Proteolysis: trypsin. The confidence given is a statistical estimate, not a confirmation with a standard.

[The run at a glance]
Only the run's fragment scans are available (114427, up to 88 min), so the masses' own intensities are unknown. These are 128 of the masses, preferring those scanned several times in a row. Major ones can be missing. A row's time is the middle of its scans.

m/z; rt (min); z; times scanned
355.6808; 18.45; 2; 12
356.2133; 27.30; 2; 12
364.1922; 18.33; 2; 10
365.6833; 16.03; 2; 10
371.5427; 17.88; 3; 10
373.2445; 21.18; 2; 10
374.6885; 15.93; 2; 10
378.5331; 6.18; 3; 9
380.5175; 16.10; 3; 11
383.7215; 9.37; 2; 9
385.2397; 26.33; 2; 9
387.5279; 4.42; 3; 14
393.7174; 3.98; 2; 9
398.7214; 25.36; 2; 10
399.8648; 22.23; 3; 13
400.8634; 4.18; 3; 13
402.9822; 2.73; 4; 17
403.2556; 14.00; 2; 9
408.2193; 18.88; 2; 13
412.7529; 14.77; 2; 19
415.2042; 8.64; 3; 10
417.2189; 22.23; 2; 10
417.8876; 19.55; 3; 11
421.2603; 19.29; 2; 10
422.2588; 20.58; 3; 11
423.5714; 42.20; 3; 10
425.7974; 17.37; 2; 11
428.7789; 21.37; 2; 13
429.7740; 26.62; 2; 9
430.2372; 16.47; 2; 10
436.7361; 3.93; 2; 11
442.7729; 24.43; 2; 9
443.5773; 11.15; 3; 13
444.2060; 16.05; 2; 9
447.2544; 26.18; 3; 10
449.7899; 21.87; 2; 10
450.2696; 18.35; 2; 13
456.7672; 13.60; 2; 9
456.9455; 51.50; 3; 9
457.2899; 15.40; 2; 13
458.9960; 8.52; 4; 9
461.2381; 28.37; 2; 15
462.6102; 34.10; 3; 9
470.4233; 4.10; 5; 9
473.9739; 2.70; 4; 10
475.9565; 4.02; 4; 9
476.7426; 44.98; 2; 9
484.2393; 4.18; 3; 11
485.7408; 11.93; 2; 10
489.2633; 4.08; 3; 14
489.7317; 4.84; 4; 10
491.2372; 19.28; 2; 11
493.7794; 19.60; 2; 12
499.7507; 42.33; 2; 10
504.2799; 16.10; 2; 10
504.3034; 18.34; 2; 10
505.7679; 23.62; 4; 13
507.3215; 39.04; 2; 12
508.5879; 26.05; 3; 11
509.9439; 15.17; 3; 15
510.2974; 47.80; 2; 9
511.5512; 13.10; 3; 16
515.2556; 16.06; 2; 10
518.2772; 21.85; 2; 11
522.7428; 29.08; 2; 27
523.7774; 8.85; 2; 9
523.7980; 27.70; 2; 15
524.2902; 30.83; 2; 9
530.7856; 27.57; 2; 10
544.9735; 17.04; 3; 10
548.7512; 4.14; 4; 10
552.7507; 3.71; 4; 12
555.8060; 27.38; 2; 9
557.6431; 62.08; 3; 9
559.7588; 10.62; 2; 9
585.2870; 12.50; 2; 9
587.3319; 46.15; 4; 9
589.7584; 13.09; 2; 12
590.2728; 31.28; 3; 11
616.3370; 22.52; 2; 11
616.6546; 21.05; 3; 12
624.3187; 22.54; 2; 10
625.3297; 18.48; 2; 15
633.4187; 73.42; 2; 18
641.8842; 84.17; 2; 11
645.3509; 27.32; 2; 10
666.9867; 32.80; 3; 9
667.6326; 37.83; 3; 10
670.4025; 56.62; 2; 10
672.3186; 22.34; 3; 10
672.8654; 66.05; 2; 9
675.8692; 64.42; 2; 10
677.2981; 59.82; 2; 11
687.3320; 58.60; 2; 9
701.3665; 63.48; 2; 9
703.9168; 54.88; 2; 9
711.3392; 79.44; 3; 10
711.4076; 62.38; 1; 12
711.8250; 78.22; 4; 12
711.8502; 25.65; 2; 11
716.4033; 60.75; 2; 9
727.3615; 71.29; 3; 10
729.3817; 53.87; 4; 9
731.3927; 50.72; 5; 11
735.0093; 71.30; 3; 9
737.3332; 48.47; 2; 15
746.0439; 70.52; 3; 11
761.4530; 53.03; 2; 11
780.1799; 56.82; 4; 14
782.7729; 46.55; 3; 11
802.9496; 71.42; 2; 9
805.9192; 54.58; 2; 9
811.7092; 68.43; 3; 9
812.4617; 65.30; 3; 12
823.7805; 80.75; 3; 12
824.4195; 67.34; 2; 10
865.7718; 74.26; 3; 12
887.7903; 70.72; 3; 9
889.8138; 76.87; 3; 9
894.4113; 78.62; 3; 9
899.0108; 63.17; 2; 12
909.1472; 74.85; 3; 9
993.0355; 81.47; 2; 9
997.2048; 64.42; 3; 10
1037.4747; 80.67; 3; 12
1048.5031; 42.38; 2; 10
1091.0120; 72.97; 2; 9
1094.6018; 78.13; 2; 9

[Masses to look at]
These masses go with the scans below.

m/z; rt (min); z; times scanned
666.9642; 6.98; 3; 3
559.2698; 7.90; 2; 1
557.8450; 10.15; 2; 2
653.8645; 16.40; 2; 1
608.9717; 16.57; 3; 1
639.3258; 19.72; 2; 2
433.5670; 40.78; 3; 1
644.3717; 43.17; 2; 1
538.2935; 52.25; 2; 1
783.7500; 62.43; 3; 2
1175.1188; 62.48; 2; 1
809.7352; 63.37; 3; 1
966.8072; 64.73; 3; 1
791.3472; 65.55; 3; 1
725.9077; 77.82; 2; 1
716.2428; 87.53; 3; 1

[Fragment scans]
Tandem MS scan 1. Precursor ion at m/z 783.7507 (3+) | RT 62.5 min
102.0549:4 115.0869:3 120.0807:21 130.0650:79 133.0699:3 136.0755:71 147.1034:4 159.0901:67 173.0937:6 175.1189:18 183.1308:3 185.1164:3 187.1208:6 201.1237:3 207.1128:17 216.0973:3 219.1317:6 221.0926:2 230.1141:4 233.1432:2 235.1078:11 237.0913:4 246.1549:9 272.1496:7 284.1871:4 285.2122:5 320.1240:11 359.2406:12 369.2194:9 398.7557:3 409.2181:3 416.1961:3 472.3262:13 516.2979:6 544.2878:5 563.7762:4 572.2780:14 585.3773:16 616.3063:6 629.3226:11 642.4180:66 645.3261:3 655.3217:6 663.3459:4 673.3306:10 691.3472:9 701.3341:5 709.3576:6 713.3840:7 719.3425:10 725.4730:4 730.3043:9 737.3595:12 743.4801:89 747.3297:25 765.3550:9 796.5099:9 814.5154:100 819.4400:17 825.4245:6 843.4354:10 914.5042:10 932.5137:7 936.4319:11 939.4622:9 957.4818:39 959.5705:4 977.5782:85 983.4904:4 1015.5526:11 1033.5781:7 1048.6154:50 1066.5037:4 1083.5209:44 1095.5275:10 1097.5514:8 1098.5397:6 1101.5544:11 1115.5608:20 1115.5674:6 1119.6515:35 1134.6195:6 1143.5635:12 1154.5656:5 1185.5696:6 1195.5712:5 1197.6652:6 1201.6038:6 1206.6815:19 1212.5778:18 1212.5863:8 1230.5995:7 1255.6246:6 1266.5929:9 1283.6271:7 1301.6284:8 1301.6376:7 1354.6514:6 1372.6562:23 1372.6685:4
Best candidate: YGITHGLTNWSAAYATGLLLAR (almost certain, 99%)
Marked peaks: 136.0755 is immonium Y, 159.0901 is immonium W, 173.0937 is int AT, 175.1189 is y1, 207.1128 is int AY-CO, 216.0973 is int TN, 221.0926 is b2, 230.1141 is int SAA, 235.1078 is int AY, 246.1549 is y2, 359.2406 is y3, 398.7557 is y8-H2O^2, 409.2181 is int GITH, 416.1961 is int WSAA, 472.3262 is y4, 516.2979 is y10-NH3^2, 544.2878 is a5, 563.7762 is b10-NH3^2, 572.2780 is b5, 725.4730 is y7-H2O, 743.4801 is y7, 796.5099 is y8-H2O, 814.5154 is y8, 825.4245 is b8-H2O, 843.4354 is b8, 939.4622 is b18^2, 957.4818 is b9, 959.5705 is y9-H2O, 977.5782 is y9, 1048.6154 is y10, 1115.5608 is a10, 1119.6515 is y11, 1143.5635 is b10, 1206.6815 is y12, 1212.5778 is b11-H2O, 1230.5995 is b11, 1283.6271 is b12-H2O, 1301.6284 is b12, 1354.6514 is b13-H2O, 1372.6685 is b13

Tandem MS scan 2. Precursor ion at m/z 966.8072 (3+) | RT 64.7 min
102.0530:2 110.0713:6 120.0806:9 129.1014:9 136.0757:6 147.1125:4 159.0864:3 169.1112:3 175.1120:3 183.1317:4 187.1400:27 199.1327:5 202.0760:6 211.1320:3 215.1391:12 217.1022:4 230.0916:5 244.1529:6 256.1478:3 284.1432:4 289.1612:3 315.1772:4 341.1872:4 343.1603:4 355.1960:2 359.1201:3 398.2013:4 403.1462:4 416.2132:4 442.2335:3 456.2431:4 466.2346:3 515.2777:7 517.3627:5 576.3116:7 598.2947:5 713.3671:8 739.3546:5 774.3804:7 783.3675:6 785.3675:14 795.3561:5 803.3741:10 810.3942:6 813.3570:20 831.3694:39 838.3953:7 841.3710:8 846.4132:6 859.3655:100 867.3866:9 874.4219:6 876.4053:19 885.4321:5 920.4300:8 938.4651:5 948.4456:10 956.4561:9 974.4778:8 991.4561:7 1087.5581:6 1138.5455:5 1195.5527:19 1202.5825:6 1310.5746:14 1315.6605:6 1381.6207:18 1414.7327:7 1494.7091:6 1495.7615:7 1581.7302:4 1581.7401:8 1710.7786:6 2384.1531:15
Best candidate: TLSNVTTATISIDSLADGFDYHSSINR (almost certain, 99%)
Marked peaks: 110.0713 is immonium H, 120.0806 is immonium F, 136.0757 is immonium Y, 215.1391 is b2, 289.1612 is y2, 398.2013 is b4-H2O, 416.2132 is b4, 515.2777 is b5, 576.3116 is y5, 713.3671 is y6, 991.4561 is y8, 1138.5455 is y9, 1195.5527 is y10, 1310.5746 is y11, 1381.6207 is y12, 1494.7091 is y13, 1581.7302 is y14, 2384.1531 is y22

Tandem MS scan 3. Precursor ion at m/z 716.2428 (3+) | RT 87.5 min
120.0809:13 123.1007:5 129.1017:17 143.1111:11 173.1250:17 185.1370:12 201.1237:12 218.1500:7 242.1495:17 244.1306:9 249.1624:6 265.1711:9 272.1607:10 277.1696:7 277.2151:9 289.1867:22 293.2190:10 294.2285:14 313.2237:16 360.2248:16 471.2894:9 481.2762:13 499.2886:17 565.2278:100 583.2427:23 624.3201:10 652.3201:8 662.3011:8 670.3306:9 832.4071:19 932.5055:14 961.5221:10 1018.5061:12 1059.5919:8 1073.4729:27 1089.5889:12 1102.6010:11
Best candidate: no reliable match

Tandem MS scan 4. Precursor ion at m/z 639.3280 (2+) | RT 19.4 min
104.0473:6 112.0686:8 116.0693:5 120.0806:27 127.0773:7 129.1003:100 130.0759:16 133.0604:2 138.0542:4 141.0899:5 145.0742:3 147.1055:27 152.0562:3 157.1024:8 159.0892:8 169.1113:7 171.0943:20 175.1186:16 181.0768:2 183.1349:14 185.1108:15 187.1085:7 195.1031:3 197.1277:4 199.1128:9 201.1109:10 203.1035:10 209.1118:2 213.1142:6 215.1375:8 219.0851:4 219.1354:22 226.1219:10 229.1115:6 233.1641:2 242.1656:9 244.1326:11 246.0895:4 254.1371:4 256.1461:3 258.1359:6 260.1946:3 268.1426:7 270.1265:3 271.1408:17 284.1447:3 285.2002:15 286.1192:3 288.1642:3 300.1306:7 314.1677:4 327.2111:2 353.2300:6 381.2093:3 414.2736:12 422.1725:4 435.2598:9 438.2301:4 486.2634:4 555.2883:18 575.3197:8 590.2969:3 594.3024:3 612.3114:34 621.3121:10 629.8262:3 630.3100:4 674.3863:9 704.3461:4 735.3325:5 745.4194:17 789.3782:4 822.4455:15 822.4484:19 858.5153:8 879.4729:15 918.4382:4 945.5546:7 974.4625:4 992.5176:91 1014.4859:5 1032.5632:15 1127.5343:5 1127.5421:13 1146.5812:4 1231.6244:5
Best candidate: MNSSLAVTAVER (highly likely, 90%)
Marked peaks: 175.1186 is y1, 246.0895 is b2, 575.3197 is y5, 674.3863 is y6, 745.4194 is y7, 858.5153 is y8, 945.5546 is y9, 1032.5632 is y10

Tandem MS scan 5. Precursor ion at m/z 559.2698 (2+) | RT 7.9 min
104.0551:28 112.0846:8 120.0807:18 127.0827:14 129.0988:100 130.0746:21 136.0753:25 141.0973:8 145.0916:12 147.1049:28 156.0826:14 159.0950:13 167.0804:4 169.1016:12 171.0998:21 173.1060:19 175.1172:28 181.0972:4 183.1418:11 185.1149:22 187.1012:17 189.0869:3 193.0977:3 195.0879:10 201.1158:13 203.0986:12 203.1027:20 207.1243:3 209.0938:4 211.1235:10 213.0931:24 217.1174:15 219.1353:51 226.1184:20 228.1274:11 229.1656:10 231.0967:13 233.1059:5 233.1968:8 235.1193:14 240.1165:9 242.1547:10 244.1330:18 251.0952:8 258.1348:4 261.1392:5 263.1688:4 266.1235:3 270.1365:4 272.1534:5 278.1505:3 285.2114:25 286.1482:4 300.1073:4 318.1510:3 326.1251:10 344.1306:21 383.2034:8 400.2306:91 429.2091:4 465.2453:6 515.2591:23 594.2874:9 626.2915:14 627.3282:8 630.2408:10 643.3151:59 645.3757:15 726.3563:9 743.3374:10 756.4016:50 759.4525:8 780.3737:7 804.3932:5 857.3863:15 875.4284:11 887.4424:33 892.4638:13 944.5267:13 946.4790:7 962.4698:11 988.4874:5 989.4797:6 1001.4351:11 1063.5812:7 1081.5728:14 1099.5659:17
Best candidate: ETMLQDPQR (almost certain, 99%)
Marked peaks: 104.0551 is immonium M, 175.1172 is y1, 203.1027 is a2, 231.0967 is b2, 258.1348 is y4^2, 286.1482 is y2-NH3, 344.1306 is b3-H2O, 383.2034 is y3-NH3, 400.2306 is y3, 515.2591 is y4, 626.2915 is y5-NH3, 643.3151 is y5, 756.4016 is y6, 887.4424 is y7, 988.4874 is y8

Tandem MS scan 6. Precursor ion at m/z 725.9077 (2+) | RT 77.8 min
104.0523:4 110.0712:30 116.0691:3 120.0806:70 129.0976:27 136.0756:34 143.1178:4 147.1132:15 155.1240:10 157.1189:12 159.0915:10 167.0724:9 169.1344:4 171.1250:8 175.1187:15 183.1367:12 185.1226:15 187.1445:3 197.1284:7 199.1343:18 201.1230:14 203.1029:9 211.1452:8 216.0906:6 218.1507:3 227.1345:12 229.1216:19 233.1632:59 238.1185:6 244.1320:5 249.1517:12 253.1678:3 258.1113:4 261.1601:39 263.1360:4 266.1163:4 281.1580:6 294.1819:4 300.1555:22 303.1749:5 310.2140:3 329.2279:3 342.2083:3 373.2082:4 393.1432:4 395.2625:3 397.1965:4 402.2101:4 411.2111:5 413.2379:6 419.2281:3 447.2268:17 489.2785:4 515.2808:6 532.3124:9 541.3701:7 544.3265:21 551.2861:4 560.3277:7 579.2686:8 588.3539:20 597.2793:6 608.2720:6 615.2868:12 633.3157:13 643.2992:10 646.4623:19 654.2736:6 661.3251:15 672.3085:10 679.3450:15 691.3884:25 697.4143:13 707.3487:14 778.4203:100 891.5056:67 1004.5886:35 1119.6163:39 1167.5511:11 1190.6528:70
Best candidate: FLADLLSFGAIGAR (almost certain, 99%)
Marked peaks: 120.0806 is immonium F, 175.1187 is y1, 201.1230 is int LS, 233.1632 is a2, 261.1601 is b2, 300.1555 is int LAD, 303.1749 is y3, 413.2379 is int LADL, 419.2281 is a4, 447.2268 is b4, 691.3884 is y7, 778.4203 is y8, 891.5056 is y9, 1004.5886 is y10, 1119.6163 is y11, 1190.6528 is y12

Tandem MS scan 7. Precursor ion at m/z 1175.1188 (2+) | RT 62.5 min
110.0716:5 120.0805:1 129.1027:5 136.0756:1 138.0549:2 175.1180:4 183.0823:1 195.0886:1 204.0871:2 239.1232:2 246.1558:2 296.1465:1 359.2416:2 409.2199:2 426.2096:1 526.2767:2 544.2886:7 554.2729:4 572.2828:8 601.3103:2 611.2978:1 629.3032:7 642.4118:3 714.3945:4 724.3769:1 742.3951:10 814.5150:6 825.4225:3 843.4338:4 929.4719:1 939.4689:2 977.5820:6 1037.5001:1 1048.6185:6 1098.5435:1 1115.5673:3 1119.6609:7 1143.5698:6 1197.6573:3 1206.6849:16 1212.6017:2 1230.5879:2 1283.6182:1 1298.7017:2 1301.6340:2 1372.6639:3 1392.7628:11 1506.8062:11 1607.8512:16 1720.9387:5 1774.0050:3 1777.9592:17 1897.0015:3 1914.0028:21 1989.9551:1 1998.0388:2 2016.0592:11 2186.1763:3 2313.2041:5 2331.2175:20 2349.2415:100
Same neutral mass as scan 1, at another charge and at about the same time. The peaks in common include scan 1's y1, y2, y3, y8, y9, y10, y11 and y12.
Best candidate: YGITHGLTNWSAAYATGLLLAR (almost certain, 99%)
Marked peaks: 110.0716 is immonium H, 136.0756 is immonium Y, 175.1180 is y1, 195.0886 is int HG, 246.1558 is y2, 359.2416 is y3, 409.2199 is int GITH, 544.2886 is a5, 554.2729 is b5-H2O, 572.2828 is b5, 601.3103 is a6, 611.2978 is b6-H2O, 629.3032 is b6, 714.3945 is a7, 724.3769 is b7-H2O, 742.3951 is b7, 814.5150 is y8, 825.4225 is b8-H2O, 843.4338 is b8, 939.4689 is b18^2, 977.5820 is y9, 1048.6185 is y10, 1115.5673 is a10, 1119.6609 is y11, 1143.5698 is b10, 1206.6849 is y12, 1230.5879 is b11, 1283.6182 is b12-H2O, 1301.6340 is b12, 1372.6639 is b13, 1392.7628 is y13, 1506.8062 is y14, 1607.8512 is y15, 1720.9387 is y16, 1777.9592 is y17, 1897.0015 is y18-H2O, 1998.0388 is y19-H2O, 2016.0592 is y19, 2186.1763 is y21, 2349.2415 is parent

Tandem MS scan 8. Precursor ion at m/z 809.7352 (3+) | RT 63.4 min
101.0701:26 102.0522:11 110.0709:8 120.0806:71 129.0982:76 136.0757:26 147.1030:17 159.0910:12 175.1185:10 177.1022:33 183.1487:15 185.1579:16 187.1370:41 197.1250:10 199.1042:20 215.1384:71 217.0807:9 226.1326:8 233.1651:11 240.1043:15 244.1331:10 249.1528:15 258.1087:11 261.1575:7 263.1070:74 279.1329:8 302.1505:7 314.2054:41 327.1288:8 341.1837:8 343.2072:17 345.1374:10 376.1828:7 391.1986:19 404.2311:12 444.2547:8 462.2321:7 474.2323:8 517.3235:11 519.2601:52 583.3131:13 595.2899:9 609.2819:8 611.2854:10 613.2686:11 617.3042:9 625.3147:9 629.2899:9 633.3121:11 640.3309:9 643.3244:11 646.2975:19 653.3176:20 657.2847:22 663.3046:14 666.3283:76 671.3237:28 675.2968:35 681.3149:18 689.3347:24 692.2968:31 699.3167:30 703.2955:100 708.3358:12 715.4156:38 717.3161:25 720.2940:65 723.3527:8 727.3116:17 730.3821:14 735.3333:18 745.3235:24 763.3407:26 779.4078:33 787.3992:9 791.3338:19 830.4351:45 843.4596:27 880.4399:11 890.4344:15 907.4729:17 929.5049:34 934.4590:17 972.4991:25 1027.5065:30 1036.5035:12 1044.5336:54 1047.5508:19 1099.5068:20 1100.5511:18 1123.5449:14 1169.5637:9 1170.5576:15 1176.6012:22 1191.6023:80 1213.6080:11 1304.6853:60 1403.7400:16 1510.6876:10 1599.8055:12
Best candidate: GFPIKEDFLEQSEQLFGAKPM[Oxidation] (highly likely, 85%) or GFPIKEDFLEQSEQLFGAKP[Oxidation]M (less likely, 10%)
The site of the modification is ambiguous.
Marked peaks (first sequence): 101.0701 is immonium Q, 120.0806 is immonium F, 177.1022 is a2, 263.1070 is y2, 302.1505 is b3, 391.1986 is y3, 404.2311 is int FGAK, 462.2321 is y4, 519.2601 is y5, 583.3131 is int PIKED, 617.3042 is y11-H2O^2, 666.3283 is y6, 715.4156 is y7-CH4SO, 730.3821 is int PIKEDF, 779.4078 is y7, 787.3992 is b7, 890.4344 is y8-NH3, 907.4729 is y8, 934.4590 is b8, 1036.5035 is y9, 1047.5508 is b9, 1123.5449 is y10, 1176.6012 is b10

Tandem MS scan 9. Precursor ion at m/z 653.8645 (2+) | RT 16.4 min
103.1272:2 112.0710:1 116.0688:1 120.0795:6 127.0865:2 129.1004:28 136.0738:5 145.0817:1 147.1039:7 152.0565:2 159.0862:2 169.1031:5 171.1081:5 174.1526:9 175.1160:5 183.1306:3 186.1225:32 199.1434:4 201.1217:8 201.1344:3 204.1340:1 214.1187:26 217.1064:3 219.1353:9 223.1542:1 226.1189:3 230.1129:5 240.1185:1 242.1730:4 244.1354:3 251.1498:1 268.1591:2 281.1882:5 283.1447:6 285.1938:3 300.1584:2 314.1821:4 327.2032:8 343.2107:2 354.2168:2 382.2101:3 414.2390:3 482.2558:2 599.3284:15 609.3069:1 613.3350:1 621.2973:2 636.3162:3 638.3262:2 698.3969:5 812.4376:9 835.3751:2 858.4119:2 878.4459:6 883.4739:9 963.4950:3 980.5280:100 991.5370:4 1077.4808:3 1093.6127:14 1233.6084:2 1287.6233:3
Best candidate: NVLPANVGQAPAR (almost certain, 99%)
Marked peaks: 186.1225 is a2, 214.1187 is b2, 327.2032 is b3, 343.2107 is y3, 382.2101 is int PANV, 482.2558 is y10-NH3^2, 599.3284 is y6, 698.3969 is y7, 812.4376 is y8, 883.4739 is y9, 963.4950 is y10-NH3, 980.5280 is y10, 1093.6127 is y11

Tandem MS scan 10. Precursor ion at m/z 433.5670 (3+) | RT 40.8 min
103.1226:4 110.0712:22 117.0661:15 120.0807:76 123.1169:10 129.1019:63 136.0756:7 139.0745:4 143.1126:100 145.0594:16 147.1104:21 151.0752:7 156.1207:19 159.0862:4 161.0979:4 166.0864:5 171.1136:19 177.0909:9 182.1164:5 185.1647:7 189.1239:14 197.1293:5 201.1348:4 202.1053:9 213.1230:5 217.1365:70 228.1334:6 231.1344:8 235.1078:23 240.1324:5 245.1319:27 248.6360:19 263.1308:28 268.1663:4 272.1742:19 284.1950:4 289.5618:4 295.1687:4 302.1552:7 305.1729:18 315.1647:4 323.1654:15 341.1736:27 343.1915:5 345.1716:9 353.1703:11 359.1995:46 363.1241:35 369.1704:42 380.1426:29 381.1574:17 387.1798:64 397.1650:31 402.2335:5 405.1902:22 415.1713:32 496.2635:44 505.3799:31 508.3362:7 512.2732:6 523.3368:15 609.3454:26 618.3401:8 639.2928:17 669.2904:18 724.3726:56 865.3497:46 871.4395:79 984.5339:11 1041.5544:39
Best candidate: SGLGLFDIHSPR (almost certain, 99%)
Marked peaks: 110.0712 is immonium H, 117.0661 is a2, 120.0807 is immonium F, 145.0594 is b2, 228.1334 is int GLG, 240.1324 is b3-H2O, 248.6360 is y4^2, 272.1742 is y2, 284.1950 is int LGL, 305.1729 is y5^2, 315.1647 is b4, 359.1995 is y3, 496.2635 is y4, 512.2732 is y9-H2O^2, 609.3454 is y5, 724.3726 is y6, 871.4395 is y7, 984.5339 is y8, 1041.5544 is y9

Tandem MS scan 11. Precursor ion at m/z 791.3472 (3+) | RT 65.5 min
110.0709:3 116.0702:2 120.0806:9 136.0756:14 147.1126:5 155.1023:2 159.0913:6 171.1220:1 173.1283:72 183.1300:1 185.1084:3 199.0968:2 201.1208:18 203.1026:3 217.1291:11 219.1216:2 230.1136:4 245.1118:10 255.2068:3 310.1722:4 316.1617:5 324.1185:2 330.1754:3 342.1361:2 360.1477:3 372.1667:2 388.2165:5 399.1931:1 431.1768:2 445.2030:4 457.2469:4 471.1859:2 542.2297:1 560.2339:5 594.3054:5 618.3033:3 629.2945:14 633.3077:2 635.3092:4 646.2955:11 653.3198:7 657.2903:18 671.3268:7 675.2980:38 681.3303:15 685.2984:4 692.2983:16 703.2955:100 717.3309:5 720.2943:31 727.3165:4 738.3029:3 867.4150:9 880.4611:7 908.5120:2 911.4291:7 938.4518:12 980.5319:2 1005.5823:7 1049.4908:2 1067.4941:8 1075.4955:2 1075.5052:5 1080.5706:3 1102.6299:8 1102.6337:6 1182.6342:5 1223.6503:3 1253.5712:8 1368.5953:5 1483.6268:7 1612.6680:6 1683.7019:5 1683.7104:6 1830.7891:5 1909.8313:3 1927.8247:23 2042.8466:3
Best candidate: SIEDPFAEDDWEAWSHFYK (almost certain, 99%)
Marked peaks: 110.0709 is immonium H, 120.0806 is immonium F, 136.0756 is immonium Y, 147.1126 is y1, 159.0913 is immonium W, 173.1283 is a2, 201.1208 is b2, 310.1722 is y2, 372.1667 is int SHF, 457.2469 is y3, 560.2339 is int PFAED, 594.3054 is y4, 681.3303 is y5, 867.4150 is y6, 938.4518 is y7, 1049.4908 is y8-H2O, 1067.4941 is y8, 1253.5712 is y9, 1368.5953 is y10, 1483.6268 is y11, 1612.6680 is y12, 1683.7104 is y13, 1830.7891 is y14, 1909.8313 is y15-H2O, 1927.8247 is y15, 2042.8466 is y16

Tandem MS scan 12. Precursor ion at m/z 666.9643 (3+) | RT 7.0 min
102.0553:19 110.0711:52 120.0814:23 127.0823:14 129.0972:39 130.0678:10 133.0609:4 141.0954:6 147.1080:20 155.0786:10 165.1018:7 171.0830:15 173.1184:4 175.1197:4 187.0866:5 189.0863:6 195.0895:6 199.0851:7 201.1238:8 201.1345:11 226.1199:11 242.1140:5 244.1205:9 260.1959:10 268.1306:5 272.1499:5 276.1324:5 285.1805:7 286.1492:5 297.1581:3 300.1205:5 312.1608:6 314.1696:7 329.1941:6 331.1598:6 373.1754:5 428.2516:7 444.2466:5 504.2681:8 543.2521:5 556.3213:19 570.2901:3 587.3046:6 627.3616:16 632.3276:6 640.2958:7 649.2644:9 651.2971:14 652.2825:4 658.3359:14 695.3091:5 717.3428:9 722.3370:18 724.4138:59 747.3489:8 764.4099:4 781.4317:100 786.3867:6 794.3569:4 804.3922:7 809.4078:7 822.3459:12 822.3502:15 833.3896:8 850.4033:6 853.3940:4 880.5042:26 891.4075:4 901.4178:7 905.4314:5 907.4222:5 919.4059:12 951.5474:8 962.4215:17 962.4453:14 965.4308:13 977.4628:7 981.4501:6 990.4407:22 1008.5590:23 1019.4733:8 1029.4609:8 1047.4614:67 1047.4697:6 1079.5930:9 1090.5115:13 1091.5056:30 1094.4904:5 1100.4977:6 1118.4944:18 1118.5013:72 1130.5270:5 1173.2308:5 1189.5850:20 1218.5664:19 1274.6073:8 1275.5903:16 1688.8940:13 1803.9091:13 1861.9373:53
Best candidate: SKDIGSESTEDQAM[Oxidation]EDIK (highly likely, 90%)
Marked peaks: 102.0553 is immonium E, 244.1205 is y4-NH3^2, 260.1959 is y2, 331.1598 is b3, 444.2466 is b4, 504.2681 is y4, 570.2901 is b6-H2O, 587.3046 is y5-CH4SO, 651.2971 is y5, 717.3428 is b7, 722.3370 is y6, 850.4033 is y7, 905.4314 is b9, 965.4308 is y8

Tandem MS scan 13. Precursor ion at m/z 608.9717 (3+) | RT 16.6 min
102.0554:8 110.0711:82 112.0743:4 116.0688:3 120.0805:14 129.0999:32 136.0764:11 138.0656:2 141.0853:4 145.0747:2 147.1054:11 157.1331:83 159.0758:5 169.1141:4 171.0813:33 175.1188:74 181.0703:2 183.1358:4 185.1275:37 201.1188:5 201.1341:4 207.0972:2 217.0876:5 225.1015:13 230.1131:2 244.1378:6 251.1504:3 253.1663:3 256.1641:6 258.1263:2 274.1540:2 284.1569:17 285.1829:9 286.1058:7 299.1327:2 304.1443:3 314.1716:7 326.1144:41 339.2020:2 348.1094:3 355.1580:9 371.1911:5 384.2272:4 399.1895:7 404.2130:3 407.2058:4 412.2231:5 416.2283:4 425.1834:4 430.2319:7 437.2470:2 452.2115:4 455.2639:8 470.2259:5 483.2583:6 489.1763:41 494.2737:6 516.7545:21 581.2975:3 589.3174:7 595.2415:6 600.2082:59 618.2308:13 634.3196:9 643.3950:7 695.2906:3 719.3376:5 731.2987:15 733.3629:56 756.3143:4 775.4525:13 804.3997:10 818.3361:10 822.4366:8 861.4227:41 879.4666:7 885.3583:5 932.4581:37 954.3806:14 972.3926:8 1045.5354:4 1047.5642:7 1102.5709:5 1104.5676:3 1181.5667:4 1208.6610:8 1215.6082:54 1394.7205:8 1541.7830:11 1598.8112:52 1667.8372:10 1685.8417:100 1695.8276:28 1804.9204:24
Best candidate: HSGFGENYRPQIYVR at M+2 (highly likely, 95%)
Marked peaks: 102.0554 is immonium E, 110.0711 is immonium H, 120.0805 is immonium F, 136.0764 is immonium Y, 175.1188 is y1, 225.1015 is b2, 339.2020 is int PQI, 437.2470 is y3, 775.4525 is y6, 1208.6610 is y9, 1394.7205 is y11, 1541.7830 is y12, 1598.8112 is y13, 1667.8372 is y14-H2O, 1685.8417 is y14

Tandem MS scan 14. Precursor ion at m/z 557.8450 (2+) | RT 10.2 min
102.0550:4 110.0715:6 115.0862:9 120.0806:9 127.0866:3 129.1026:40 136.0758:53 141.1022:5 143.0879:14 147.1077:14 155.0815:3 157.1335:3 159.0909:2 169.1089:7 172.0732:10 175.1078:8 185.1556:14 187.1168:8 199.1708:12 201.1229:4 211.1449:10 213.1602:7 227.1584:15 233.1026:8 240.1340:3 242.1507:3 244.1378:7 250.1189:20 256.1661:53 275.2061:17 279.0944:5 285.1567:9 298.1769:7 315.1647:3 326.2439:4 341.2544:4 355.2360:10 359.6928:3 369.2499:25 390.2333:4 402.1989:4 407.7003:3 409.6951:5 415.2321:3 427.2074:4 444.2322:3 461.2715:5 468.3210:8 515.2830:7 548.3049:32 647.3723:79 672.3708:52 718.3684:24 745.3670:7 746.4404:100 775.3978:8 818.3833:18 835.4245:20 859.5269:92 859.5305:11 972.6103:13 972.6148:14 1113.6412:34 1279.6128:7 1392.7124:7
Best candidate: AAILVVSADKK (almost certain, 99%)
Marked peaks: 115.0862 is a2, 129.1026 is y1-H2O, 213.1602 is int LV, 256.1661 is b3, 275.2061 is y2, 315.1647 is int ADK, 326.2439 is int ILV, 341.2544 is a4, 369.2499 is b4, 390.2333 is y3, 402.1989 is int SADK, 461.2715 is y4, 468.3210 is b5, 548.3049 is y5, 647.3723 is y6, 746.4404 is y7, 859.5269 is y8, 972.6103 is y9

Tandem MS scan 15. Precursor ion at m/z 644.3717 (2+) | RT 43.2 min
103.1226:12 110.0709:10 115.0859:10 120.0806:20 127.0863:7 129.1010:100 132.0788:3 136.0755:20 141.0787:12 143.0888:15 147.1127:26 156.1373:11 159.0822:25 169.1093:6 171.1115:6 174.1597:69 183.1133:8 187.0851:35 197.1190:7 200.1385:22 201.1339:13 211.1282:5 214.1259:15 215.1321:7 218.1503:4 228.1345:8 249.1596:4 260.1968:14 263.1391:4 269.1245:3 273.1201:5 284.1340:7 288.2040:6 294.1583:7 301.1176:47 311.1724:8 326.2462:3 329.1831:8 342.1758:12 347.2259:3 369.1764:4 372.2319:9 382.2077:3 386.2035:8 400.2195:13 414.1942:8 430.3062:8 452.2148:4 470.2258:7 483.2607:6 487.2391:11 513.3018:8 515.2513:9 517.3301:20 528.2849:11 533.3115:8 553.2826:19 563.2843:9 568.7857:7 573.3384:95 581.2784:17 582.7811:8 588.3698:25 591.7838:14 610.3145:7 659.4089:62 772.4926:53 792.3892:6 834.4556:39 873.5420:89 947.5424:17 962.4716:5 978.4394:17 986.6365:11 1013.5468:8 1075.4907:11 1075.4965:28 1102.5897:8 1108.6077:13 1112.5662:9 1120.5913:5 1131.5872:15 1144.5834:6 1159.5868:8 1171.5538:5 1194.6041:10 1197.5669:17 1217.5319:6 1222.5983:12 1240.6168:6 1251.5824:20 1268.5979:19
Best candidate: GENLTIAASGILK at M+1 (almost certain, 99%)
Marked peaks: 129.1010 is y1-H2O, 147.1127 is y1, 260.1968 is y2, 273.1201 is a3, 301.1176 is b3, 311.1724 is int NLT-H2O, 329.1831 is int NLT, 386.2035 is a4, 414.1942 is b4, 430.3062 is y4, 515.2513 is b5, 517.3301 is y5, 588.3698 is y6, 610.3145 is b6-H2O, 659.4089 is y7, 772.4926 is y8, 873.5420 is y9, 986.6365 is y10

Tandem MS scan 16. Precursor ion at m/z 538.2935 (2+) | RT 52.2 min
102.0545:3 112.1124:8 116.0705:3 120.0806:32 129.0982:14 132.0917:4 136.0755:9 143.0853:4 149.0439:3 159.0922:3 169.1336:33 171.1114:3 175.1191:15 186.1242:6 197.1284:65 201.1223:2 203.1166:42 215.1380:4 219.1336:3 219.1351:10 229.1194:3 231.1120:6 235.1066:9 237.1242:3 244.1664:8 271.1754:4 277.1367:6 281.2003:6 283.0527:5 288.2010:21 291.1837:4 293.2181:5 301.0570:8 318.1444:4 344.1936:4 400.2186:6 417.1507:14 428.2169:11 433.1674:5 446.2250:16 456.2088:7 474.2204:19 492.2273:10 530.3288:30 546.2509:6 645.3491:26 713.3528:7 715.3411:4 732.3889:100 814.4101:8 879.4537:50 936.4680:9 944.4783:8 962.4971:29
Best candidate: [Delta:H(2)C(2)]-LGFSDIELR (more likely than not, 75%)
Marked peaks: 102.0545 is immonium E, 112.1124 is a1, 120.0806 is immonium F, 169.1336 is a2, 175.1191 is y1, 197.1284 is b2, 201.1223 is int DI-CO, 229.1194 is int DI, 235.1066 is int FS, 271.1754 is y2-NH3, 288.2010 is y2, 344.1936 is b3, 400.2186 is y3-NH3, 530.3288 is y4, 546.2509 is b5, 645.3491 is y5, 732.3889 is y6, 879.4537 is y7, 936.4680 is y8

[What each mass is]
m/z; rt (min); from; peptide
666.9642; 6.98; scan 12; SKDIGSESTEDQAM[Oxidation]EDIK
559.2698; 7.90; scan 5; ETMLQDPQR
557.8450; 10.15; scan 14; AAILVVSADKK
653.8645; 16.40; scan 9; NVLPANVGQAPAR
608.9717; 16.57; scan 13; HSGFGENYRPQIYVR at M+2
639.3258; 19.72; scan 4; MNSSLAVTAVER
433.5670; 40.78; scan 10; SGLGLFDIHSPR
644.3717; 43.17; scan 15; GENLTIAASGILK at M+1
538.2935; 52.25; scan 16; [Delta:H(2)C(2)]-LGFSDIELR (uncertain)
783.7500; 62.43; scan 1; YGITHGLTNWSAAYATGLLLAR
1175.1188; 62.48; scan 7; YGITHGLTNWSAAYATGLLLAR
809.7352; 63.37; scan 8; GFPIKEDFLEQSEQLFGAKPM[Oxidation] (site uncertain)
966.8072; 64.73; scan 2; TLSNVTTATISIDSLADGFDYHSSINR
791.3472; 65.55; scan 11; SIEDPFAEDDWEAWSHFYK
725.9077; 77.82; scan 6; FLADLLSFGAIGAR
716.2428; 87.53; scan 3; no label